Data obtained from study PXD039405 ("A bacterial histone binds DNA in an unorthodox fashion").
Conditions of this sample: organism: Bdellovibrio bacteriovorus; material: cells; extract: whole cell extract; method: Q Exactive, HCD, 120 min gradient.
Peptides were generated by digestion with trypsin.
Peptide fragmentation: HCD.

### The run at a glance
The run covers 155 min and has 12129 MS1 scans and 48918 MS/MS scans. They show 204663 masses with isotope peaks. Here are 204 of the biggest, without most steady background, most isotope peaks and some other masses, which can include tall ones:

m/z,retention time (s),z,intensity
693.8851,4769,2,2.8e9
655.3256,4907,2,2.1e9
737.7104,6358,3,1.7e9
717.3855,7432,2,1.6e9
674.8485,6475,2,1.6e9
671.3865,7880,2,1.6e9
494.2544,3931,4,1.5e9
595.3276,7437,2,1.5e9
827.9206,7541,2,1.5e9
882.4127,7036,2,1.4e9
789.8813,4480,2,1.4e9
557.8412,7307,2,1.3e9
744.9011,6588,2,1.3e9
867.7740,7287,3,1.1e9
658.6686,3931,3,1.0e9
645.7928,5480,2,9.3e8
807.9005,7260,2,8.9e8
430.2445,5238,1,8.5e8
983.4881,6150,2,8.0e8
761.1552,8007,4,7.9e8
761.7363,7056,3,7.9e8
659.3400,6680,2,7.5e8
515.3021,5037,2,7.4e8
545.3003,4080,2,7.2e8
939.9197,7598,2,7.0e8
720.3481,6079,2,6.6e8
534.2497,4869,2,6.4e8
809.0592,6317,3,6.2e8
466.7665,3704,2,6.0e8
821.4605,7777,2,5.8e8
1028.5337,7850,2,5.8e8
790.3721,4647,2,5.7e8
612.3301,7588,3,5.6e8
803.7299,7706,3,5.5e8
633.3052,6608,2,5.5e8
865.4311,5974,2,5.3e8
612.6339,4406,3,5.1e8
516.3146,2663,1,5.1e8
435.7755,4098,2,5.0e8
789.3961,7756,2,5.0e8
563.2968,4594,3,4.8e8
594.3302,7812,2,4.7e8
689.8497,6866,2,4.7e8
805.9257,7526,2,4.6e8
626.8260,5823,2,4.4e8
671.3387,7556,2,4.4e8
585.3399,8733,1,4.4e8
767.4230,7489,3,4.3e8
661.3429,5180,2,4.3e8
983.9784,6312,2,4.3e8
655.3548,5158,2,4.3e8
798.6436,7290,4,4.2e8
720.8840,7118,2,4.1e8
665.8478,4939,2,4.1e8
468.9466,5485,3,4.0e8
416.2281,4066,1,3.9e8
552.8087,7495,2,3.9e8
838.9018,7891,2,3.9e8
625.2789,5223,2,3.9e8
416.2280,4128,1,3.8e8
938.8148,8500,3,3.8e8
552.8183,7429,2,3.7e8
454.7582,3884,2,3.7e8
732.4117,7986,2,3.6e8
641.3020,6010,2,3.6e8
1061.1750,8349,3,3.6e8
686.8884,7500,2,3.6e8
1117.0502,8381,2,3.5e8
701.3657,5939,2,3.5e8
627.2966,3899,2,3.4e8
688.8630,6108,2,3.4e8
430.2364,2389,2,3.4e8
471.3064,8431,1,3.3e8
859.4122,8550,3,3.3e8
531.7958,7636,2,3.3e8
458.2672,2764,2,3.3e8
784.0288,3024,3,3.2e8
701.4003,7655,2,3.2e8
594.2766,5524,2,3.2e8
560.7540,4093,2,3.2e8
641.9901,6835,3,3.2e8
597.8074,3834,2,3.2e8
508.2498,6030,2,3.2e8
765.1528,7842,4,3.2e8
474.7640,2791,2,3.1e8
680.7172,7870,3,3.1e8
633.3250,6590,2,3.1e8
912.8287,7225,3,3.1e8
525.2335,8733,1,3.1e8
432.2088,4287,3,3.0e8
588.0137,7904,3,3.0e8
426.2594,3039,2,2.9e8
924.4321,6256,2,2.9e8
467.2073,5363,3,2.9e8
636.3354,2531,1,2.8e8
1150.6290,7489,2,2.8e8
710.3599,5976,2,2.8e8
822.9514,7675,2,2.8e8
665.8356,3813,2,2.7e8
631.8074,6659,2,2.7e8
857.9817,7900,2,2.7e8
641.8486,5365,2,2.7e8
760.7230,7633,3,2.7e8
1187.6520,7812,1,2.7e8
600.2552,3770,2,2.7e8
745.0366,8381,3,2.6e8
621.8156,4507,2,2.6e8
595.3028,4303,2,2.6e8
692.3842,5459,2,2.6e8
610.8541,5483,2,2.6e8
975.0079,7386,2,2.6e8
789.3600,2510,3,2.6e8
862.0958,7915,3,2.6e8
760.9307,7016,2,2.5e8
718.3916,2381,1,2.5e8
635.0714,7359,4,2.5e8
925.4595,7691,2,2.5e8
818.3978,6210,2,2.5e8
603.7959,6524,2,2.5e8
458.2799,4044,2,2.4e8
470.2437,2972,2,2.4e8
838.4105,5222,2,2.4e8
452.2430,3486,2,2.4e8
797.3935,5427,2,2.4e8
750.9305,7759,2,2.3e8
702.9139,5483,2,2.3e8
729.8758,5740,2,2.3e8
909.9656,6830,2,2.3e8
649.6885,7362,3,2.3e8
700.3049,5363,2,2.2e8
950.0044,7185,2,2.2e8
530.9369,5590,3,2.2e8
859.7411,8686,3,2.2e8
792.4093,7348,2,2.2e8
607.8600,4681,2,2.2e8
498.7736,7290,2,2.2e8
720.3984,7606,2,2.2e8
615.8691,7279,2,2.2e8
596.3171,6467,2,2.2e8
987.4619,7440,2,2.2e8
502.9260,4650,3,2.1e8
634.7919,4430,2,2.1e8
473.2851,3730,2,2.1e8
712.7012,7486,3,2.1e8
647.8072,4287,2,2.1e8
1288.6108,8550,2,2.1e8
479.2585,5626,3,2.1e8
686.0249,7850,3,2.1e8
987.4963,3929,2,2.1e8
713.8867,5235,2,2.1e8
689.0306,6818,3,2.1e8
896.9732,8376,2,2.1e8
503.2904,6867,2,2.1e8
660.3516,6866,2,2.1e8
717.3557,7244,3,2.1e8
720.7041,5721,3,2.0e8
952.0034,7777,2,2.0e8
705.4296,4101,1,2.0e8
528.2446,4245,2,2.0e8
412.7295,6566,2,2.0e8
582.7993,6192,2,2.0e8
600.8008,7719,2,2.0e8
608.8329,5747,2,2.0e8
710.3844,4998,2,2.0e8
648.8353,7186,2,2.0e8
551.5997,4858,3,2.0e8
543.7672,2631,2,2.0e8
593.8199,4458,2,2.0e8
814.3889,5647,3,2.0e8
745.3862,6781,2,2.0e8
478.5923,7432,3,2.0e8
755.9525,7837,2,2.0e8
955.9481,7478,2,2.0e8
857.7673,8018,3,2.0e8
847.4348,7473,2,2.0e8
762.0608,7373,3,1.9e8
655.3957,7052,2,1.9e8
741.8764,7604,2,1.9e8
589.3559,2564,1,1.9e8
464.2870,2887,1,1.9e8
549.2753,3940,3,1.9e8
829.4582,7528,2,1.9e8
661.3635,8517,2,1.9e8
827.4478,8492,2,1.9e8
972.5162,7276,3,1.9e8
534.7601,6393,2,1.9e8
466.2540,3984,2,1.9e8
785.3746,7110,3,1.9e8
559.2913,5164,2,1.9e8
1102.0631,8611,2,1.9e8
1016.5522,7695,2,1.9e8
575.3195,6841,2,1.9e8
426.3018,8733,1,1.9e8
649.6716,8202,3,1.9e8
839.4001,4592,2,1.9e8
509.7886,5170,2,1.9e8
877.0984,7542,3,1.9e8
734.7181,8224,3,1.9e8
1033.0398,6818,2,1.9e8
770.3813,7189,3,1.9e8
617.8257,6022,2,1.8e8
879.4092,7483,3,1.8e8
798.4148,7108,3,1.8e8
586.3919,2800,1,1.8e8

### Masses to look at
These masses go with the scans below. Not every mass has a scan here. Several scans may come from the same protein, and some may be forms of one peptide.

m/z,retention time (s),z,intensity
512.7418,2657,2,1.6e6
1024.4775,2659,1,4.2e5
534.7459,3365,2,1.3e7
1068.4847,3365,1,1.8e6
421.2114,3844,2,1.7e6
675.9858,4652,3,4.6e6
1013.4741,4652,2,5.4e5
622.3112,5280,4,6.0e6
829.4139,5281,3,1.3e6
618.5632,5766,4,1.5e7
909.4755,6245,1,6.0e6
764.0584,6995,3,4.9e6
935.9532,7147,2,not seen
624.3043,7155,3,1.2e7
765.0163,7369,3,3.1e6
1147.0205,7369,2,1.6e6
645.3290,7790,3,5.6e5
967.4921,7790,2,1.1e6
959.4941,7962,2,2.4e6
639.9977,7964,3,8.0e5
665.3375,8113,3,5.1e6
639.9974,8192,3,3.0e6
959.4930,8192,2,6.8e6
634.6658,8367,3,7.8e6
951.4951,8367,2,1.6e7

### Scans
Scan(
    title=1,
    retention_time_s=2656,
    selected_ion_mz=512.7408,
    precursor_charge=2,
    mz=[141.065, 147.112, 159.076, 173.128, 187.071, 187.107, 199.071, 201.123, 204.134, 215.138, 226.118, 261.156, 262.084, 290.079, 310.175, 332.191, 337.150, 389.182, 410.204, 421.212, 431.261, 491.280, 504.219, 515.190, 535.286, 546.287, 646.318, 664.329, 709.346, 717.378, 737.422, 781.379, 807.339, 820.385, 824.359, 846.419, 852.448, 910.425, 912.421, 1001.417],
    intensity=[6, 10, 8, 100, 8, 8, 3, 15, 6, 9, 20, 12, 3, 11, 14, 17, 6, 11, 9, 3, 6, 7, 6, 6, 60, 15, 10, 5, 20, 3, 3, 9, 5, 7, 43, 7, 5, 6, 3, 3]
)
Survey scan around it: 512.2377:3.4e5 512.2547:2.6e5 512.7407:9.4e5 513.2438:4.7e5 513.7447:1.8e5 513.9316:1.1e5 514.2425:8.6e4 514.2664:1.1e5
Leading candidate: TVC(+57.02)EPQYK
Assignment confidence: secure
Protein: Electron transfer flavoprotein-ubiquinone oxidoreductase (etf-QO, Q6MPB3)
Assignments: a2 = 173.128 | y4 = 535.286 | y6 = 824.359 | int. PQ = 226.118 | b2 = 201.123 | y2 = 310.175 | int. C(+57.02)E = 290.079 | int. PQY = 389.182 | y5-H2O = 646.318 | y1 = 147.112 | int. C(+57.02)EPQ = 515.190 | y6-NH3 = 807.339 | y5 = 664.329 | int. C(+57.02)E-CO = 262.084 | y3-NH3 = 421.212

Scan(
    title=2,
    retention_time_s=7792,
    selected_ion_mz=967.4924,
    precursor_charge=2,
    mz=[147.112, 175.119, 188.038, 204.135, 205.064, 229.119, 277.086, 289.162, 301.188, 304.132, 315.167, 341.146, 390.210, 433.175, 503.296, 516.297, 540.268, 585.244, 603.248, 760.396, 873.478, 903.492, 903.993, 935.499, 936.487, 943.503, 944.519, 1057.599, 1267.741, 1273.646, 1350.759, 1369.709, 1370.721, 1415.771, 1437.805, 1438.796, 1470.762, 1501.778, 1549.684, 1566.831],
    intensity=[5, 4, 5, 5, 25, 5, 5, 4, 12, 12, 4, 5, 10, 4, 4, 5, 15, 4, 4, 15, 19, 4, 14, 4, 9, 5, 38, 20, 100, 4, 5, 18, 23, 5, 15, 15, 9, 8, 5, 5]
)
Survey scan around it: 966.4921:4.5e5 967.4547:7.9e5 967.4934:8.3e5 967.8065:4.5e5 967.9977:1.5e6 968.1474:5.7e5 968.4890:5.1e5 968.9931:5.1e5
Leading candidate: GM(+15.99)VESM(+15.99)PLLALQELTGGR
Assignment confidence: secure
Protein: Electron transfer flavoprotein-ubiquinone oxidoreductase (etf-QO, Q6MPB3)
Assignments: y12 = 1267.741 | y9 = 944.519 | b2 = 205.064 | y10 = 1057.599 | y8 = 873.478 | y14-CH4SO 13C = 1438.796 | y14-CH4SO = 1437.805 | y7 = 760.396 | b3 = 304.132 | y4 = 390.210 | int. VE = 229.119 | y5 = 503.296 | b4 = 433.175 | y1 = 175.119 | b6-CH4SO = 603.248 | y3 = 289.162

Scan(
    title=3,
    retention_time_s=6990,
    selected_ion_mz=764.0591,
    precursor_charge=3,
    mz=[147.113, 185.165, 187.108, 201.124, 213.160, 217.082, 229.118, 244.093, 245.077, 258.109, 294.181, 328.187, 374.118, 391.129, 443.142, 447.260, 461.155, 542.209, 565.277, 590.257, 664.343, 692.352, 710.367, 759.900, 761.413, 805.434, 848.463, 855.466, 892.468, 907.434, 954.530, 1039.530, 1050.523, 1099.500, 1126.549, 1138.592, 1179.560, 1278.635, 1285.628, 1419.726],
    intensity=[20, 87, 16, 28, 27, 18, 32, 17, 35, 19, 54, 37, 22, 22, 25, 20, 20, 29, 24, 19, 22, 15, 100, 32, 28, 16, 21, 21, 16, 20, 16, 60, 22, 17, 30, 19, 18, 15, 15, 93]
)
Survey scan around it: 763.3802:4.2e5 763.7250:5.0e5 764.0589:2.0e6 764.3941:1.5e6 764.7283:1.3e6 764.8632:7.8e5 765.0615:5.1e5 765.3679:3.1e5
Leading candidate: VLDEESVVPSGSHVVAIYDFK
Assignment confidence: probable
Protein: Putative steroid delta-isomerase domain protein (Bd0329, Q6MQX3)
Assignments: y13++ = 710.367 | y13 = 1419.726 | a2 = 185.165 | y2 = 294.181 | b3 = 328.187 | int. DE = 245.077 | int. LD = 229.118 | y14++ = 759.900 | int. LD-CO = 201.124 | b2 = 213.160 | int. PSGSHV = 565.277 | int. DEE = 374.118 | y7 = 855.466 | int. VAIY = 447.260 | y1 = 147.113 | int. DEES = 461.155 | int. ES = 217.082 | y8 = 954.530 | int. SV = 187.108

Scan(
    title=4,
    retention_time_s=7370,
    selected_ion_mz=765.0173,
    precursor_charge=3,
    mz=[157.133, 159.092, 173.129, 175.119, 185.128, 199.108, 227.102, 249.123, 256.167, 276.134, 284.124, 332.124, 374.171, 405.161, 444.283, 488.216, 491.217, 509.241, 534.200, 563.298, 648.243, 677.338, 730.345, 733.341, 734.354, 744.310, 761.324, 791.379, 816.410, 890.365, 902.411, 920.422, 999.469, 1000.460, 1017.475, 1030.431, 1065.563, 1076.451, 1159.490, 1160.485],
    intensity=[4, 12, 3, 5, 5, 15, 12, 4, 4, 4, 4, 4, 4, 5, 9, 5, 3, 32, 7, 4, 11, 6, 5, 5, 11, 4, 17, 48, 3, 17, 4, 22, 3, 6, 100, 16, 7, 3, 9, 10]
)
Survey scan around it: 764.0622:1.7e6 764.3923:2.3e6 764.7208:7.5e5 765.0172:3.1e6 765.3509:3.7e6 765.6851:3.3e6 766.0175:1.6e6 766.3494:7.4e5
Leading candidate: C(+57.02)PFENIEWTVPEGGGGPQYR
Assignment confidence: secure
Protein: Electron transfer flavoprotein-ubiquinone oxidoreductase (etf-QO, Q6MPB3)
Assignments: y10 = 1017.475 | y8 = 791.379 | y10++ = 509.241 | y9 = 920.422 | b7 = 890.365 | b6 = 761.324 | int. PE-CO = 199.108 | int. PE = 227.102 | imm. W = 159.092 | b5 = 648.243 | y7 = 734.354 | b9-NH3 = 1160.485 | b9-H2O = 1159.490 | b4 = 534.200 | y10-NH3 = 1000.460 | y6 = 677.338 | int. PFEN = 488.216 | y1 = 175.119 | b3 = 405.161 | int. PFENIE = 730.345 | y4 = 563.298 | b6-NH3 = 744.310 | y9-H2O = 902.411 | int. PFE = 374.171 | int. PEG = 284.124 | y10-H2O = 999.469 | b8 = 1076.451

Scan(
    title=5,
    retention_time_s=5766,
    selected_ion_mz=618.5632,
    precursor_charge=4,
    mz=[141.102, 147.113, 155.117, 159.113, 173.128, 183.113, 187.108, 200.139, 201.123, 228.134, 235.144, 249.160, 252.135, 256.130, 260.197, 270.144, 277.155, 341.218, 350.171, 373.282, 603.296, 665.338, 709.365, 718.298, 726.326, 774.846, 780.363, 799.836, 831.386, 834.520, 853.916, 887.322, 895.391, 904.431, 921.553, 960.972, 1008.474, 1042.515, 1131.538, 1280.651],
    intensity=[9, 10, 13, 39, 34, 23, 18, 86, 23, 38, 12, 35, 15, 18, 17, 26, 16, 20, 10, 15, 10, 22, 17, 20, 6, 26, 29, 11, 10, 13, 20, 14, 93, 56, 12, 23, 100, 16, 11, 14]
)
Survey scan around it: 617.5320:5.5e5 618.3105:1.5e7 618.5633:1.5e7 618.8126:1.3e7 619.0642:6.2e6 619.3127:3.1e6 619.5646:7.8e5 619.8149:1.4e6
Leading candidate: LSSVYLTGTMHDEDSPNHLILK selected as M+1
Assignment confidence: secure
Protein: Electron transfer flavoprotein-ubiquinone oxidoreductase (etf-QO, Q6MPB3)
Assignments: y16++ = 904.431 | a2 = 173.128 | b3-H2O = 270.144 | b2-H2O = 183.113 | b2 = 201.123 | y17++ = 960.972 | y15++ = 853.916 | y2 = 260.197 | y12++ = 709.365 | y18++ = 1042.515 | y3 = 373.282 | y11 = 1280.651 | y7 = 834.520 | y8 = 921.553 | y1 = 147.113 | y16+++ = 603.296 | int. SVY = 350.171

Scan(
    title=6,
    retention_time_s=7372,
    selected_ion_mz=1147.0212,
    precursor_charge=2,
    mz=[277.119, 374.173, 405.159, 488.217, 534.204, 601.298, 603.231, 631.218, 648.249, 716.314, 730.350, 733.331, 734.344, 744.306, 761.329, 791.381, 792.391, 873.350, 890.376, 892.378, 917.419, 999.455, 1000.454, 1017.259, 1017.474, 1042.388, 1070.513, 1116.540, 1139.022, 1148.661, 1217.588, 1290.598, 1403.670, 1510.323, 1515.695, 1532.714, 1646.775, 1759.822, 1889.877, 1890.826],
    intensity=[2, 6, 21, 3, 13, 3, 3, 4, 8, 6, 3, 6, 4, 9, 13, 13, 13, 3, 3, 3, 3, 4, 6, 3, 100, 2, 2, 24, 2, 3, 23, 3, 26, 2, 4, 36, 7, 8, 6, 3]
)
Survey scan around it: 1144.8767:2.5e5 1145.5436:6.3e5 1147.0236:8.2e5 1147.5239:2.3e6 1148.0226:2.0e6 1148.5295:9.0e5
The same neutral mass as scan 4, at another charge and at about the same time. Shared peaks include scan 4's b3, b4, b5, b6, b7, y8 and y10.
Leading candidate: C(+57.02)PFENIEWTVPEGGGGPQYR
Assignment confidence: secure
Protein: Electron transfer flavoprotein-ubiquinone oxidoreductase (etf-QO, Q6MPB3)
Assignments: y10 = 1017.474 | y14 = 1532.714 | y13 = 1403.670 | y11 = 1116.540 | y12 = 1217.588 | b3 = 405.159 | y8 13C = 792.391 | y8 = 791.381 | b6 = 761.329 | b4 = 534.204 | b6-NH3 = 744.306 | y16 = 1759.822 | b5 = 648.249 | y10-NH3 = 1000.454 | int. PFE = 374.173 | a6 = 733.331 | y14-NH3 = 1515.695 | y10-H2O = 999.455 | b5-NH3 = 631.218 | int. PFENI = 601.298 | int. PFEN = 488.217 | b7 = 890.376 | b7-NH3 = 873.350 | int. FE = 277.119

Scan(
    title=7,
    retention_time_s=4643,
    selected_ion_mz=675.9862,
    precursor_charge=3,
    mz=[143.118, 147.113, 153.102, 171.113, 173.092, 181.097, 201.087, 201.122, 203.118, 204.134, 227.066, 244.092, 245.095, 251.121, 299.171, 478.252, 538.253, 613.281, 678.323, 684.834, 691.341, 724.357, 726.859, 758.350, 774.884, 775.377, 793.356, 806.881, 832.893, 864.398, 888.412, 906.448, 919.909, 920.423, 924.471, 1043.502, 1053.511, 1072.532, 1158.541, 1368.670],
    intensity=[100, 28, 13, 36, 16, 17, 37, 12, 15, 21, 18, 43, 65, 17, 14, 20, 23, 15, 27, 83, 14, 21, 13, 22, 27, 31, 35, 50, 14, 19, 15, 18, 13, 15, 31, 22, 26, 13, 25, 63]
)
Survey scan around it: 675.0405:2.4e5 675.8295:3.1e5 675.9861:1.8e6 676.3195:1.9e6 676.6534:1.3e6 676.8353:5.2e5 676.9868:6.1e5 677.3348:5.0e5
Leading candidate: GLQDPM(+15.99)PIDHIDAETTEK
Assignment confidence: secure
Protein: Electron transfer flavoprotein-ubiquinone oxidoreductase (etf-QO, Q6MPB3)
Assignments: a2 = 143.118 | y12++ = 684.834 | int. PM(+15.99) = 245.095 | y12 = 1368.670 | y14++ = 806.881 | int. QD = 244.092 | int. AE = 201.087 | b2 = 171.113 | y7 = 793.356 | y1 = 147.113 | y14-CH4SO++ = 774.884 | y6 = 678.323 | y10 = 1158.541 | y9 = 1043.502 | y13++ = 758.350 | y4 = 478.252 | y15++ = 864.398 | y8 = 906.448 | int. AE-CO = 173.092 | b7-CH4SO = 691.341 | b3 = 299.171 | b2-H2O = 153.102 | y16-NH3++ = 919.909

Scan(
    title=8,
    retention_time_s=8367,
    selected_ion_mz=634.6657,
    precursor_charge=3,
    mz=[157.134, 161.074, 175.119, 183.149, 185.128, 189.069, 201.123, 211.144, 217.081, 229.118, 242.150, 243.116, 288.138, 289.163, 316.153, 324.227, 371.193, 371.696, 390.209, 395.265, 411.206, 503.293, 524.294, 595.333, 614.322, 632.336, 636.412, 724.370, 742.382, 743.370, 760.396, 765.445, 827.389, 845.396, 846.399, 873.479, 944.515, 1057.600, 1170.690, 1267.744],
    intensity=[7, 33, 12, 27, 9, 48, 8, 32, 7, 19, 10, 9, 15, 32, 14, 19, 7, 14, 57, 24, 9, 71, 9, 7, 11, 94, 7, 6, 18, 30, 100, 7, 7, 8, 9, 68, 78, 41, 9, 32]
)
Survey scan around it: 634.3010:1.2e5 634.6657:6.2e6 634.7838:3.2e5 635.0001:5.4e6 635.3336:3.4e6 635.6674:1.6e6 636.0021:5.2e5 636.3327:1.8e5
Compared with scan 2, this peptide measures about 31.99 Da lighter. Shared peaks include that scan's y3, y4, y5, y7, y8, y9, y10 and y12.
Leading candidate: GMVESMPLLALQELTGGR
Assignment confidence: secure
Protein: Electron transfer flavoprotein-ubiquinone oxidoreductase (etf-QO, Q6MPB3)
Assignments: y7 = 760.396 | y6 = 632.336 | y9 = 944.515 | y5 = 503.293 | y8 = 873.479 | y4 = 390.209 | b2 = 189.069 | y10 = 1057.600 | a2 = 161.074 | y3 = 289.163 | y12 = 1267.744 | int. PL = 211.144 | y7-NH3 = 743.370 | int. PL-CO = 183.149 | int. PLLA = 395.265 | int. PLL = 324.227 | int. VE = 229.118 | y7-H2O = 742.382 | b3 = 288.138 | int. VES = 316.153 | y7-H2O++ = 371.696 | y1 = 175.119 | y6-H2O = 614.322 | int. LQ = 242.150 | int. LA = 185.128 | b8 13C = 846.399 | y11 = 1170.690 | b8 = 845.396 | int. VE-CO = 201.123 | int. PLLALQ = 636.412 | int. LA-CO = 157.134 | int. ES = 217.081 | int. LQE = 371.193

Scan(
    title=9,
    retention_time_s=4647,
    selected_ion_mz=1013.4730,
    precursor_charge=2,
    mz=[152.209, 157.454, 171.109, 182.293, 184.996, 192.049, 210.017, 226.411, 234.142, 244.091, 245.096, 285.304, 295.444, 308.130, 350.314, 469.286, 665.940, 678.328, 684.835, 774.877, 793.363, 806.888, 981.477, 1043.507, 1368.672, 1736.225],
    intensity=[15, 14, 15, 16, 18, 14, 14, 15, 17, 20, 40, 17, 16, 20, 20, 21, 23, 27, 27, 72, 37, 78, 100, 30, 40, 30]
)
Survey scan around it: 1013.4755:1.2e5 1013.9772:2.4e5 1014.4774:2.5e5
The same neutral mass as scan 7, in a different charge state and at about the same time. The peaks in common include scan 7's y6, y7, y9, y12, y12++ and y14++.
Leading candidate: GLQDPM(+15.99)PIDHIDAETTEK
Assignment confidence: probable
Protein: Electron transfer flavoprotein-ubiquinone oxidoreductase (etf-QO, Q6MPB3)
Assignments: precursor-CH4SO++ = 981.477 | y14++ = 806.888 | y12 = 1368.672 | y7 = 793.363 | y9 = 1043.507 | y6 = 678.328 | y12++ = 684.835

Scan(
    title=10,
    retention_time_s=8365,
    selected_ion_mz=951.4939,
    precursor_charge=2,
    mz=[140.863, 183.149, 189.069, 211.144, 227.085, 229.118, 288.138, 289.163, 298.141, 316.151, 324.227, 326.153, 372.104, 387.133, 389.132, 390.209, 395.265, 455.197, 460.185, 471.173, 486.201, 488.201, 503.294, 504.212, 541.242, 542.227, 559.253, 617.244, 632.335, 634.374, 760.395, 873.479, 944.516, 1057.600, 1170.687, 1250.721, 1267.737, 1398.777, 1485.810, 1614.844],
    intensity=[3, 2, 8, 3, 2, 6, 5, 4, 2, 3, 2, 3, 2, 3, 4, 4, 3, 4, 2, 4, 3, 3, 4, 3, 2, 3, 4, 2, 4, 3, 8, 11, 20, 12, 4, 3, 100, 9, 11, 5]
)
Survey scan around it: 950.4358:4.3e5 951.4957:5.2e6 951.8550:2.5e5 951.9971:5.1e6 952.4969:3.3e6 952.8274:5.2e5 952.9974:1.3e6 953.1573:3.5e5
Same neutral mass as scan 8, in a different charge state and at about the same time. Shared peaks include that scan's y5, y6, y7, y8, y9, y10, y11 and y12.
Leading candidate: GMVESMPLLALQELTGGR
Assignment confidence: secure
Protein: Electron transfer flavoprotein-ubiquinone oxidoreductase (etf-QO, Q6MPB3)
Assignments: y12 = 1267.737 | y9 = 944.516 | y10 = 1057.600 | y14 = 1485.810 | y8 = 873.479 | y13 = 1398.777 | y7 = 760.395 | b2 = 189.069 | int. VE = 229.118 | y15 = 1614.844 | b3 = 288.138 | y4 = 390.209 | y11 = 1170.687 | y6 = 632.335 | y5 = 503.294 | y3 = 289.163 | int. VES = 316.151 | int. PL = 211.144 | y12-NH3 = 1250.721 | y12++ = 634.374 | b5 = 504.212 | int. PLLA = 395.265 | b5-H2O = 486.201 | int. VES-H2O = 298.141 | b6-H2O = 617.244 | int. PLL = 324.227 | int. PL-CO = 183.149

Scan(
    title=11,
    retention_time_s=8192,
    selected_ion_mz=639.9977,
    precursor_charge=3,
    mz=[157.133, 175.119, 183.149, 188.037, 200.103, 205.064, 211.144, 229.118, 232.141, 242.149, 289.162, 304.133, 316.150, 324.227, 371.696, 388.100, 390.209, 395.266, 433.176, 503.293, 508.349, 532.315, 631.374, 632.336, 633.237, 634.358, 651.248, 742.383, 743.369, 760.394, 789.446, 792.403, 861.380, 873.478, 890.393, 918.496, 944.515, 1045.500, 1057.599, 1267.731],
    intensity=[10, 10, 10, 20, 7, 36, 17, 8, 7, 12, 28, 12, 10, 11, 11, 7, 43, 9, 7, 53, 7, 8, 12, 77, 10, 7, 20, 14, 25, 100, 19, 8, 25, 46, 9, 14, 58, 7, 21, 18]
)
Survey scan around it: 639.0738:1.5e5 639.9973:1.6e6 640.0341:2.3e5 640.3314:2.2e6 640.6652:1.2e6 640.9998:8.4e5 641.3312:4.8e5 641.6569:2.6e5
Against scan 2, the neutral mass is about 16.00 Da lighter. Recurring here: scan 2's y3, y4, y5, y7, y8, y9, y10 and y12.
Leading candidate: GM(+15.99)VESMPLLALQELTGGR
Assignment confidence: secure
Protein: Electron transfer flavoprotein-ubiquinone oxidoreductase (etf-QO, Q6MPB3)
Assignments: y7 = 760.394 | y6 = 632.336 | y9 = 944.515 | y5 = 503.293 | y8 = 873.478 | y4 = 390.209 | b2 = 205.064 | y3 = 289.162 | b8 = 861.380 | y7-NH3 = 743.369 | y10 = 1057.599 | b6 = 651.248 | y12 = 1267.731 | int. PL = 211.144 | y7-H2O = 742.383 | int. LQ = 242.149 | b3 = 304.133 | y7-H2O++ = 371.696 | int. PLL = 324.227 | y1 = 175.119 | int. VES = 316.150 | int. PL-CO = 183.149 | b6-H2O = 633.237 | int. PLLA = 395.266 | int. VE = 229.118 | y2 = 232.141 | b10 = 1045.500 | int. PLLAL = 508.349 | b4 = 433.176

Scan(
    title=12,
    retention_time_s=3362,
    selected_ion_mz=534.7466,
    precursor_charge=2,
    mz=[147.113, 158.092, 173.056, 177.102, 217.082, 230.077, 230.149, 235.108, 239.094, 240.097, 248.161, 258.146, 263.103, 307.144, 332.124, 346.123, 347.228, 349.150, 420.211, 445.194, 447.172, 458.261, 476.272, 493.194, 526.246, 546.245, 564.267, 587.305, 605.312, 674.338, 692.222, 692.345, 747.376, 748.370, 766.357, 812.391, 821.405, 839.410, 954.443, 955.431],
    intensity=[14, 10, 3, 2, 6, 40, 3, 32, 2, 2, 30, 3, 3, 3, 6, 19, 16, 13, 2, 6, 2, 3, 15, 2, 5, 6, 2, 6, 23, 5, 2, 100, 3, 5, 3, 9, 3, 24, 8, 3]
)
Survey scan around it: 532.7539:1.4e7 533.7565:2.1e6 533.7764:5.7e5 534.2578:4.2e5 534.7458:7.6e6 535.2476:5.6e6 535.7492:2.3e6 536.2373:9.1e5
Leading candidate: GGDFSEEVTK
Assignment confidence: secure
Protein: Electron transfer flavoprotein-ubiquinone oxidoreductase (etf-QO, Q6MPB3)
Assignments: y6 = 692.345 | b3 = 230.077 | int. FS = 235.108 | y2 = 248.161 | y7 = 839.410 | y5 = 605.312 | int. SEE = 346.123 | y3 = 347.228 | y4 = 476.272 | y1 = 147.113 | y8 = 954.443 | int. SEEV = 445.194 | int. SE = 217.082 | y5-H2O = 587.305 | y6-H2O = 674.338 | int. DF = 263.103 | y4-H2O = 458.261 | y2-H2O = 230.149 | int. GD = 173.056 | y7-H2O = 821.405 | int. FSEE = 493.194 | y7++ = 420.211

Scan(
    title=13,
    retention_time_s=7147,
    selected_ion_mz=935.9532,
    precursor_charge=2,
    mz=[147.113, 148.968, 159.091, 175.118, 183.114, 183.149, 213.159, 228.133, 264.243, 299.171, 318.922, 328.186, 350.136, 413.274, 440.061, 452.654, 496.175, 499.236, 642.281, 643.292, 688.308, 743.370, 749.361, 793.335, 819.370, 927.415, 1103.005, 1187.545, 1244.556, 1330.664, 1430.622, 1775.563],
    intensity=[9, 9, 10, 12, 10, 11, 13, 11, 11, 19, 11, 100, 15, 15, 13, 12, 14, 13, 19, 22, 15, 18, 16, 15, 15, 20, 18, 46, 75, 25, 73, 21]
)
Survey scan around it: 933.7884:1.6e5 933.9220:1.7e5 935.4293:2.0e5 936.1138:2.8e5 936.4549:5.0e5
Leading candidate: VLDIWGPYGLDHEDNK
Assignment confidence: secure
Protein: Electron transfer flavoprotein-ubiquinone oxidoreductase (etf-QO, Q6MPB3)
Assignments: b3 = 328.186 | y11 = 1244.556 | y12 = 1430.622 | y10 = 1187.545 | y8 = 927.415 | y5 = 642.281 | int. HEDN = 496.175 | b2 = 213.159 | imm. W = 159.091 | y1 = 147.113

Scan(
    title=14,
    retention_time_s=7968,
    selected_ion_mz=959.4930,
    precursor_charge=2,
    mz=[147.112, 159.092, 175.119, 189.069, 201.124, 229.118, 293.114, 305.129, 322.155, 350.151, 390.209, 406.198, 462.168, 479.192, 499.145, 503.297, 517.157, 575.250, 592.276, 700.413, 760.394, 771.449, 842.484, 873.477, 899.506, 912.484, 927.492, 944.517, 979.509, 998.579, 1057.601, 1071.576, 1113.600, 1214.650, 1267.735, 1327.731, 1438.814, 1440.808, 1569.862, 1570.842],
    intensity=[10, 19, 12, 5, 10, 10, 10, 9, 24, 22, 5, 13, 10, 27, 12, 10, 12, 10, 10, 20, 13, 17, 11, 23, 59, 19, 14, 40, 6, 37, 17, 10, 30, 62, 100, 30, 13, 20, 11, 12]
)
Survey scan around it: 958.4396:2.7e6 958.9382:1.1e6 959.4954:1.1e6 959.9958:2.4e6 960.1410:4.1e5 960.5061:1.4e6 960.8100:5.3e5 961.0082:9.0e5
The same neutral mass as scan 11, at another charge, but 4 min earlier. A modification may sit on another residue here, which would move the fragments between the two sites. The peaks in common include that scan's y1, y4, y5, y7, y8, y9, y10 and y12.
Leading candidate: GMVESM(+15.99)PLLALQELTGGR
Assignment confidence: secure
Protein: Electron transfer flavoprotein-ubiquinone oxidoreductase (etf-QO, Q6MPB3)
Assignments: y12 = 1267.735 | y9 = 944.517 | y8 = 873.477 | y10 = 1057.601 | y9-NH3 = 927.492 | y7 = 760.394 | y1 = 175.119 | y5 = 503.297 | y4 = 390.209 | b2 = 189.069

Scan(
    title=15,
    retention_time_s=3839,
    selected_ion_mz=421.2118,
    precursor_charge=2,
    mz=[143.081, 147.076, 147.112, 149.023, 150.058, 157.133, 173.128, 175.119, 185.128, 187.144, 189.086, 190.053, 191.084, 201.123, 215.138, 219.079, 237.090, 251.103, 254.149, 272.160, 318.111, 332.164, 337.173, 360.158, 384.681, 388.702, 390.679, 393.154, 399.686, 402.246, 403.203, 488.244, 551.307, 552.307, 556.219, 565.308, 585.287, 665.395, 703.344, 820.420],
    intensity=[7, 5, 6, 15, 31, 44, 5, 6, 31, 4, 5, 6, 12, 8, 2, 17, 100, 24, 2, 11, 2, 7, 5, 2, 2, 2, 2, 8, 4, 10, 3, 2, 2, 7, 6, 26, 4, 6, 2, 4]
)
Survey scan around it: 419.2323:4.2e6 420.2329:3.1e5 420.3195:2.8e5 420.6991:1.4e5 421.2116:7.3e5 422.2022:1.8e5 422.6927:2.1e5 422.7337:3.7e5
Leading candidate: unknown

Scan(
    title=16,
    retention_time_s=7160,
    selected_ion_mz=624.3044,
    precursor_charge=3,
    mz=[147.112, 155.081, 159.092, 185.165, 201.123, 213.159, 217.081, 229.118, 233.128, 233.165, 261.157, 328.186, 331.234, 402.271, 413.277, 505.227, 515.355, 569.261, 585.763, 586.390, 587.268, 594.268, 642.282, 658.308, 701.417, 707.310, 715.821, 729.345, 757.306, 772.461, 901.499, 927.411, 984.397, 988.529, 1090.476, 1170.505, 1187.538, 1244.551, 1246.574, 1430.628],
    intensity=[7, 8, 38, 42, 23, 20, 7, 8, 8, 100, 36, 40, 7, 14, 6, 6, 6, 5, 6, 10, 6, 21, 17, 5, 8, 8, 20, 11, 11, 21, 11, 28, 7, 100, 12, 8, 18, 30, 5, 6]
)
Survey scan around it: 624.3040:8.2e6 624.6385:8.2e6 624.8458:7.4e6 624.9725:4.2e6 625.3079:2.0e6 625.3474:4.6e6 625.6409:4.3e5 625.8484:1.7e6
Same neutral mass as scan 13, at another charge and at about the same time. The peaks in common include scan 13's b2, b3, y1, y5, y8, y10, y11 and y12.
Leading candidate: VLDIWGPYGLDHEDNK
Assignment confidence: secure
Protein: Electron transfer flavoprotein-ubiquinone oxidoreductase (etf-QO, Q6MPB3)
Assignments: a2 = 185.165 | b3 = 328.186 | imm. W = 159.092 | y2 = 261.157 | y11 = 1244.551 | y8 = 927.411 | int. LD-CO = 201.123 | y10++ = 594.268 | b2 = 213.159 | y12++ = 715.821 | y10 = 1187.538 | y5 = 642.282 | y9 = 1090.476 | y6 = 757.306 | y12-NH3++ = 707.310 | y10-NH3 = 1170.505 | int. GP = 155.081 | int. LD = 229.118 | y1 = 147.112 | y4 = 505.227 | y12 = 1430.628
Likely also present: FISEADALAALK/2 at m/z 624.85, with y3 = 331.234 | y4 = 402.271 | y5 = 515.355 | y6 = 586.390 | y7 = 701.417 | y9 = 901.499 | y10 = 988.529

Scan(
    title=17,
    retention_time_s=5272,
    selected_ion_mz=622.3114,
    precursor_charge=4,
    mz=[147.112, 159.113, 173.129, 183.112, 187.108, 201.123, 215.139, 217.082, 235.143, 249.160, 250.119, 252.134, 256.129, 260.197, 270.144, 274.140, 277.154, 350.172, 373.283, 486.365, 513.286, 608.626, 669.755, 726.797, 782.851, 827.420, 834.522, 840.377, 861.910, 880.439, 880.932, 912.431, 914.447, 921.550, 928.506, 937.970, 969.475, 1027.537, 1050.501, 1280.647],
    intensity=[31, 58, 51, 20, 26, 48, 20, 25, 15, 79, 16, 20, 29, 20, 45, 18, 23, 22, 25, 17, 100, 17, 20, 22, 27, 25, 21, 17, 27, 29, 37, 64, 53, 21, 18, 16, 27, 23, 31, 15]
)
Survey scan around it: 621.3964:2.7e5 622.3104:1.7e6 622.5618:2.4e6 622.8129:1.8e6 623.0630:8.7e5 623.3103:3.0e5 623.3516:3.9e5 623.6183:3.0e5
Leading candidate: LSSVYLTGTM(+15.99)HDEDSPNHLILK
Assignment confidence: secure
Protein: Electron transfer flavoprotein-ubiquinone oxidoreductase (etf-QO, Q6MPB3)
Assignments: y16++ = 912.431 | a2 = 173.129 | b2 = 201.123 | b3-H2O = 270.144 | y1 = 147.112 | y18++ = 1050.501 | int. SSV-H2O = 256.129 | y16-CH4SO++ = 880.439 | y15++ = 861.910 | y3 = 373.283 | int. SVY = 350.172 | y7 = 834.522 | y8 = 921.550 | y2 = 260.197 | b2-H2O = 183.112 | int. SSV = 274.140 | y4 = 486.365 | y16+++ = 608.626 | y11 = 1280.647

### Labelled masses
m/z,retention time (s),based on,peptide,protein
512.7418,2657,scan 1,TVC(+57.02)EPQYK,etf-QO
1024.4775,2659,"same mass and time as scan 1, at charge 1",TVC(+57.02)EPQYK,etf-QO
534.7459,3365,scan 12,GGDFSEEVTK,etf-QO
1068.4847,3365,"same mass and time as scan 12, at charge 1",GGDFSEEVTK,etf-QO
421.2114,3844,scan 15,unknown,-
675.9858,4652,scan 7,GLQDPM(+15.99)PIDHIDAETTEK,etf-QO
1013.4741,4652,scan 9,GLQDPM(+15.99)PIDHIDAETTEK,etf-QO
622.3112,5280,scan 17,LSSVYLTGTM(+15.99)HDEDSPNHLILK,etf-QO
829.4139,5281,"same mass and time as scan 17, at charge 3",LSSVYLTGTM(+15.99)HDEDSPNHLILK,etf-QO
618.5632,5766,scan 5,LSSVYLTGTMHDEDSPNHLILK selected as M+1,etf-QO
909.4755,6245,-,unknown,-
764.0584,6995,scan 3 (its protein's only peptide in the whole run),VLDEESVVPSGSHVVAIYDFK,Putative steroid delta-isomerase domain protein (Q6MQX3) (rests on one peptide)
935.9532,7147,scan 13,VLDIWGPYGLDHEDNK,etf-QO
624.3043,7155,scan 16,VLDIWGPYGLDHEDNK,etf-QO
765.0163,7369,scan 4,C(+57.02)PFENIEWTVPEGGGGPQYR,etf-QO
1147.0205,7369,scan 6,C(+57.02)PFENIEWTVPEGGGGPQYR,etf-QO
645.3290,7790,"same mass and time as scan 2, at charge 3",GM(+15.99)VESM(+15.99)PLLALQELTGGR,etf-QO
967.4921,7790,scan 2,GM(+15.99)VESM(+15.99)PLLALQELTGGR,etf-QO
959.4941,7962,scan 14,GMVESM(+15.99)PLLALQELTGGR,etf-QO
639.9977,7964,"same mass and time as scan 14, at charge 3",GMVESM(+15.99)PLLALQELTGGR,etf-QO
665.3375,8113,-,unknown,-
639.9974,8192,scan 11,GM(+15.99)VESMPLLALQELTGGR,etf-QO
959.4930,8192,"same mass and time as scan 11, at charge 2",GM(+15.99)VESMPLLALQELTGGR,etf-QO
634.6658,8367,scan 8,GMVESMPLLALQELTGGR,etf-QO
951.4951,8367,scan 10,GMVESMPLLALQELTGGR,etf-QO

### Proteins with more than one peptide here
- Scans 1, 2, 4, 5, 6, 7, 8, 9, 10, 11, 12, 13, 14, 16 and 17: 7 peptides of Electron transfer flavoprotein-ubiquinone oxidoreductase (etf-QO, Q6MPB3). These scans cover residues 378-387, 415-466, 479-500, 507-514 and 557-576 of its 578 residues.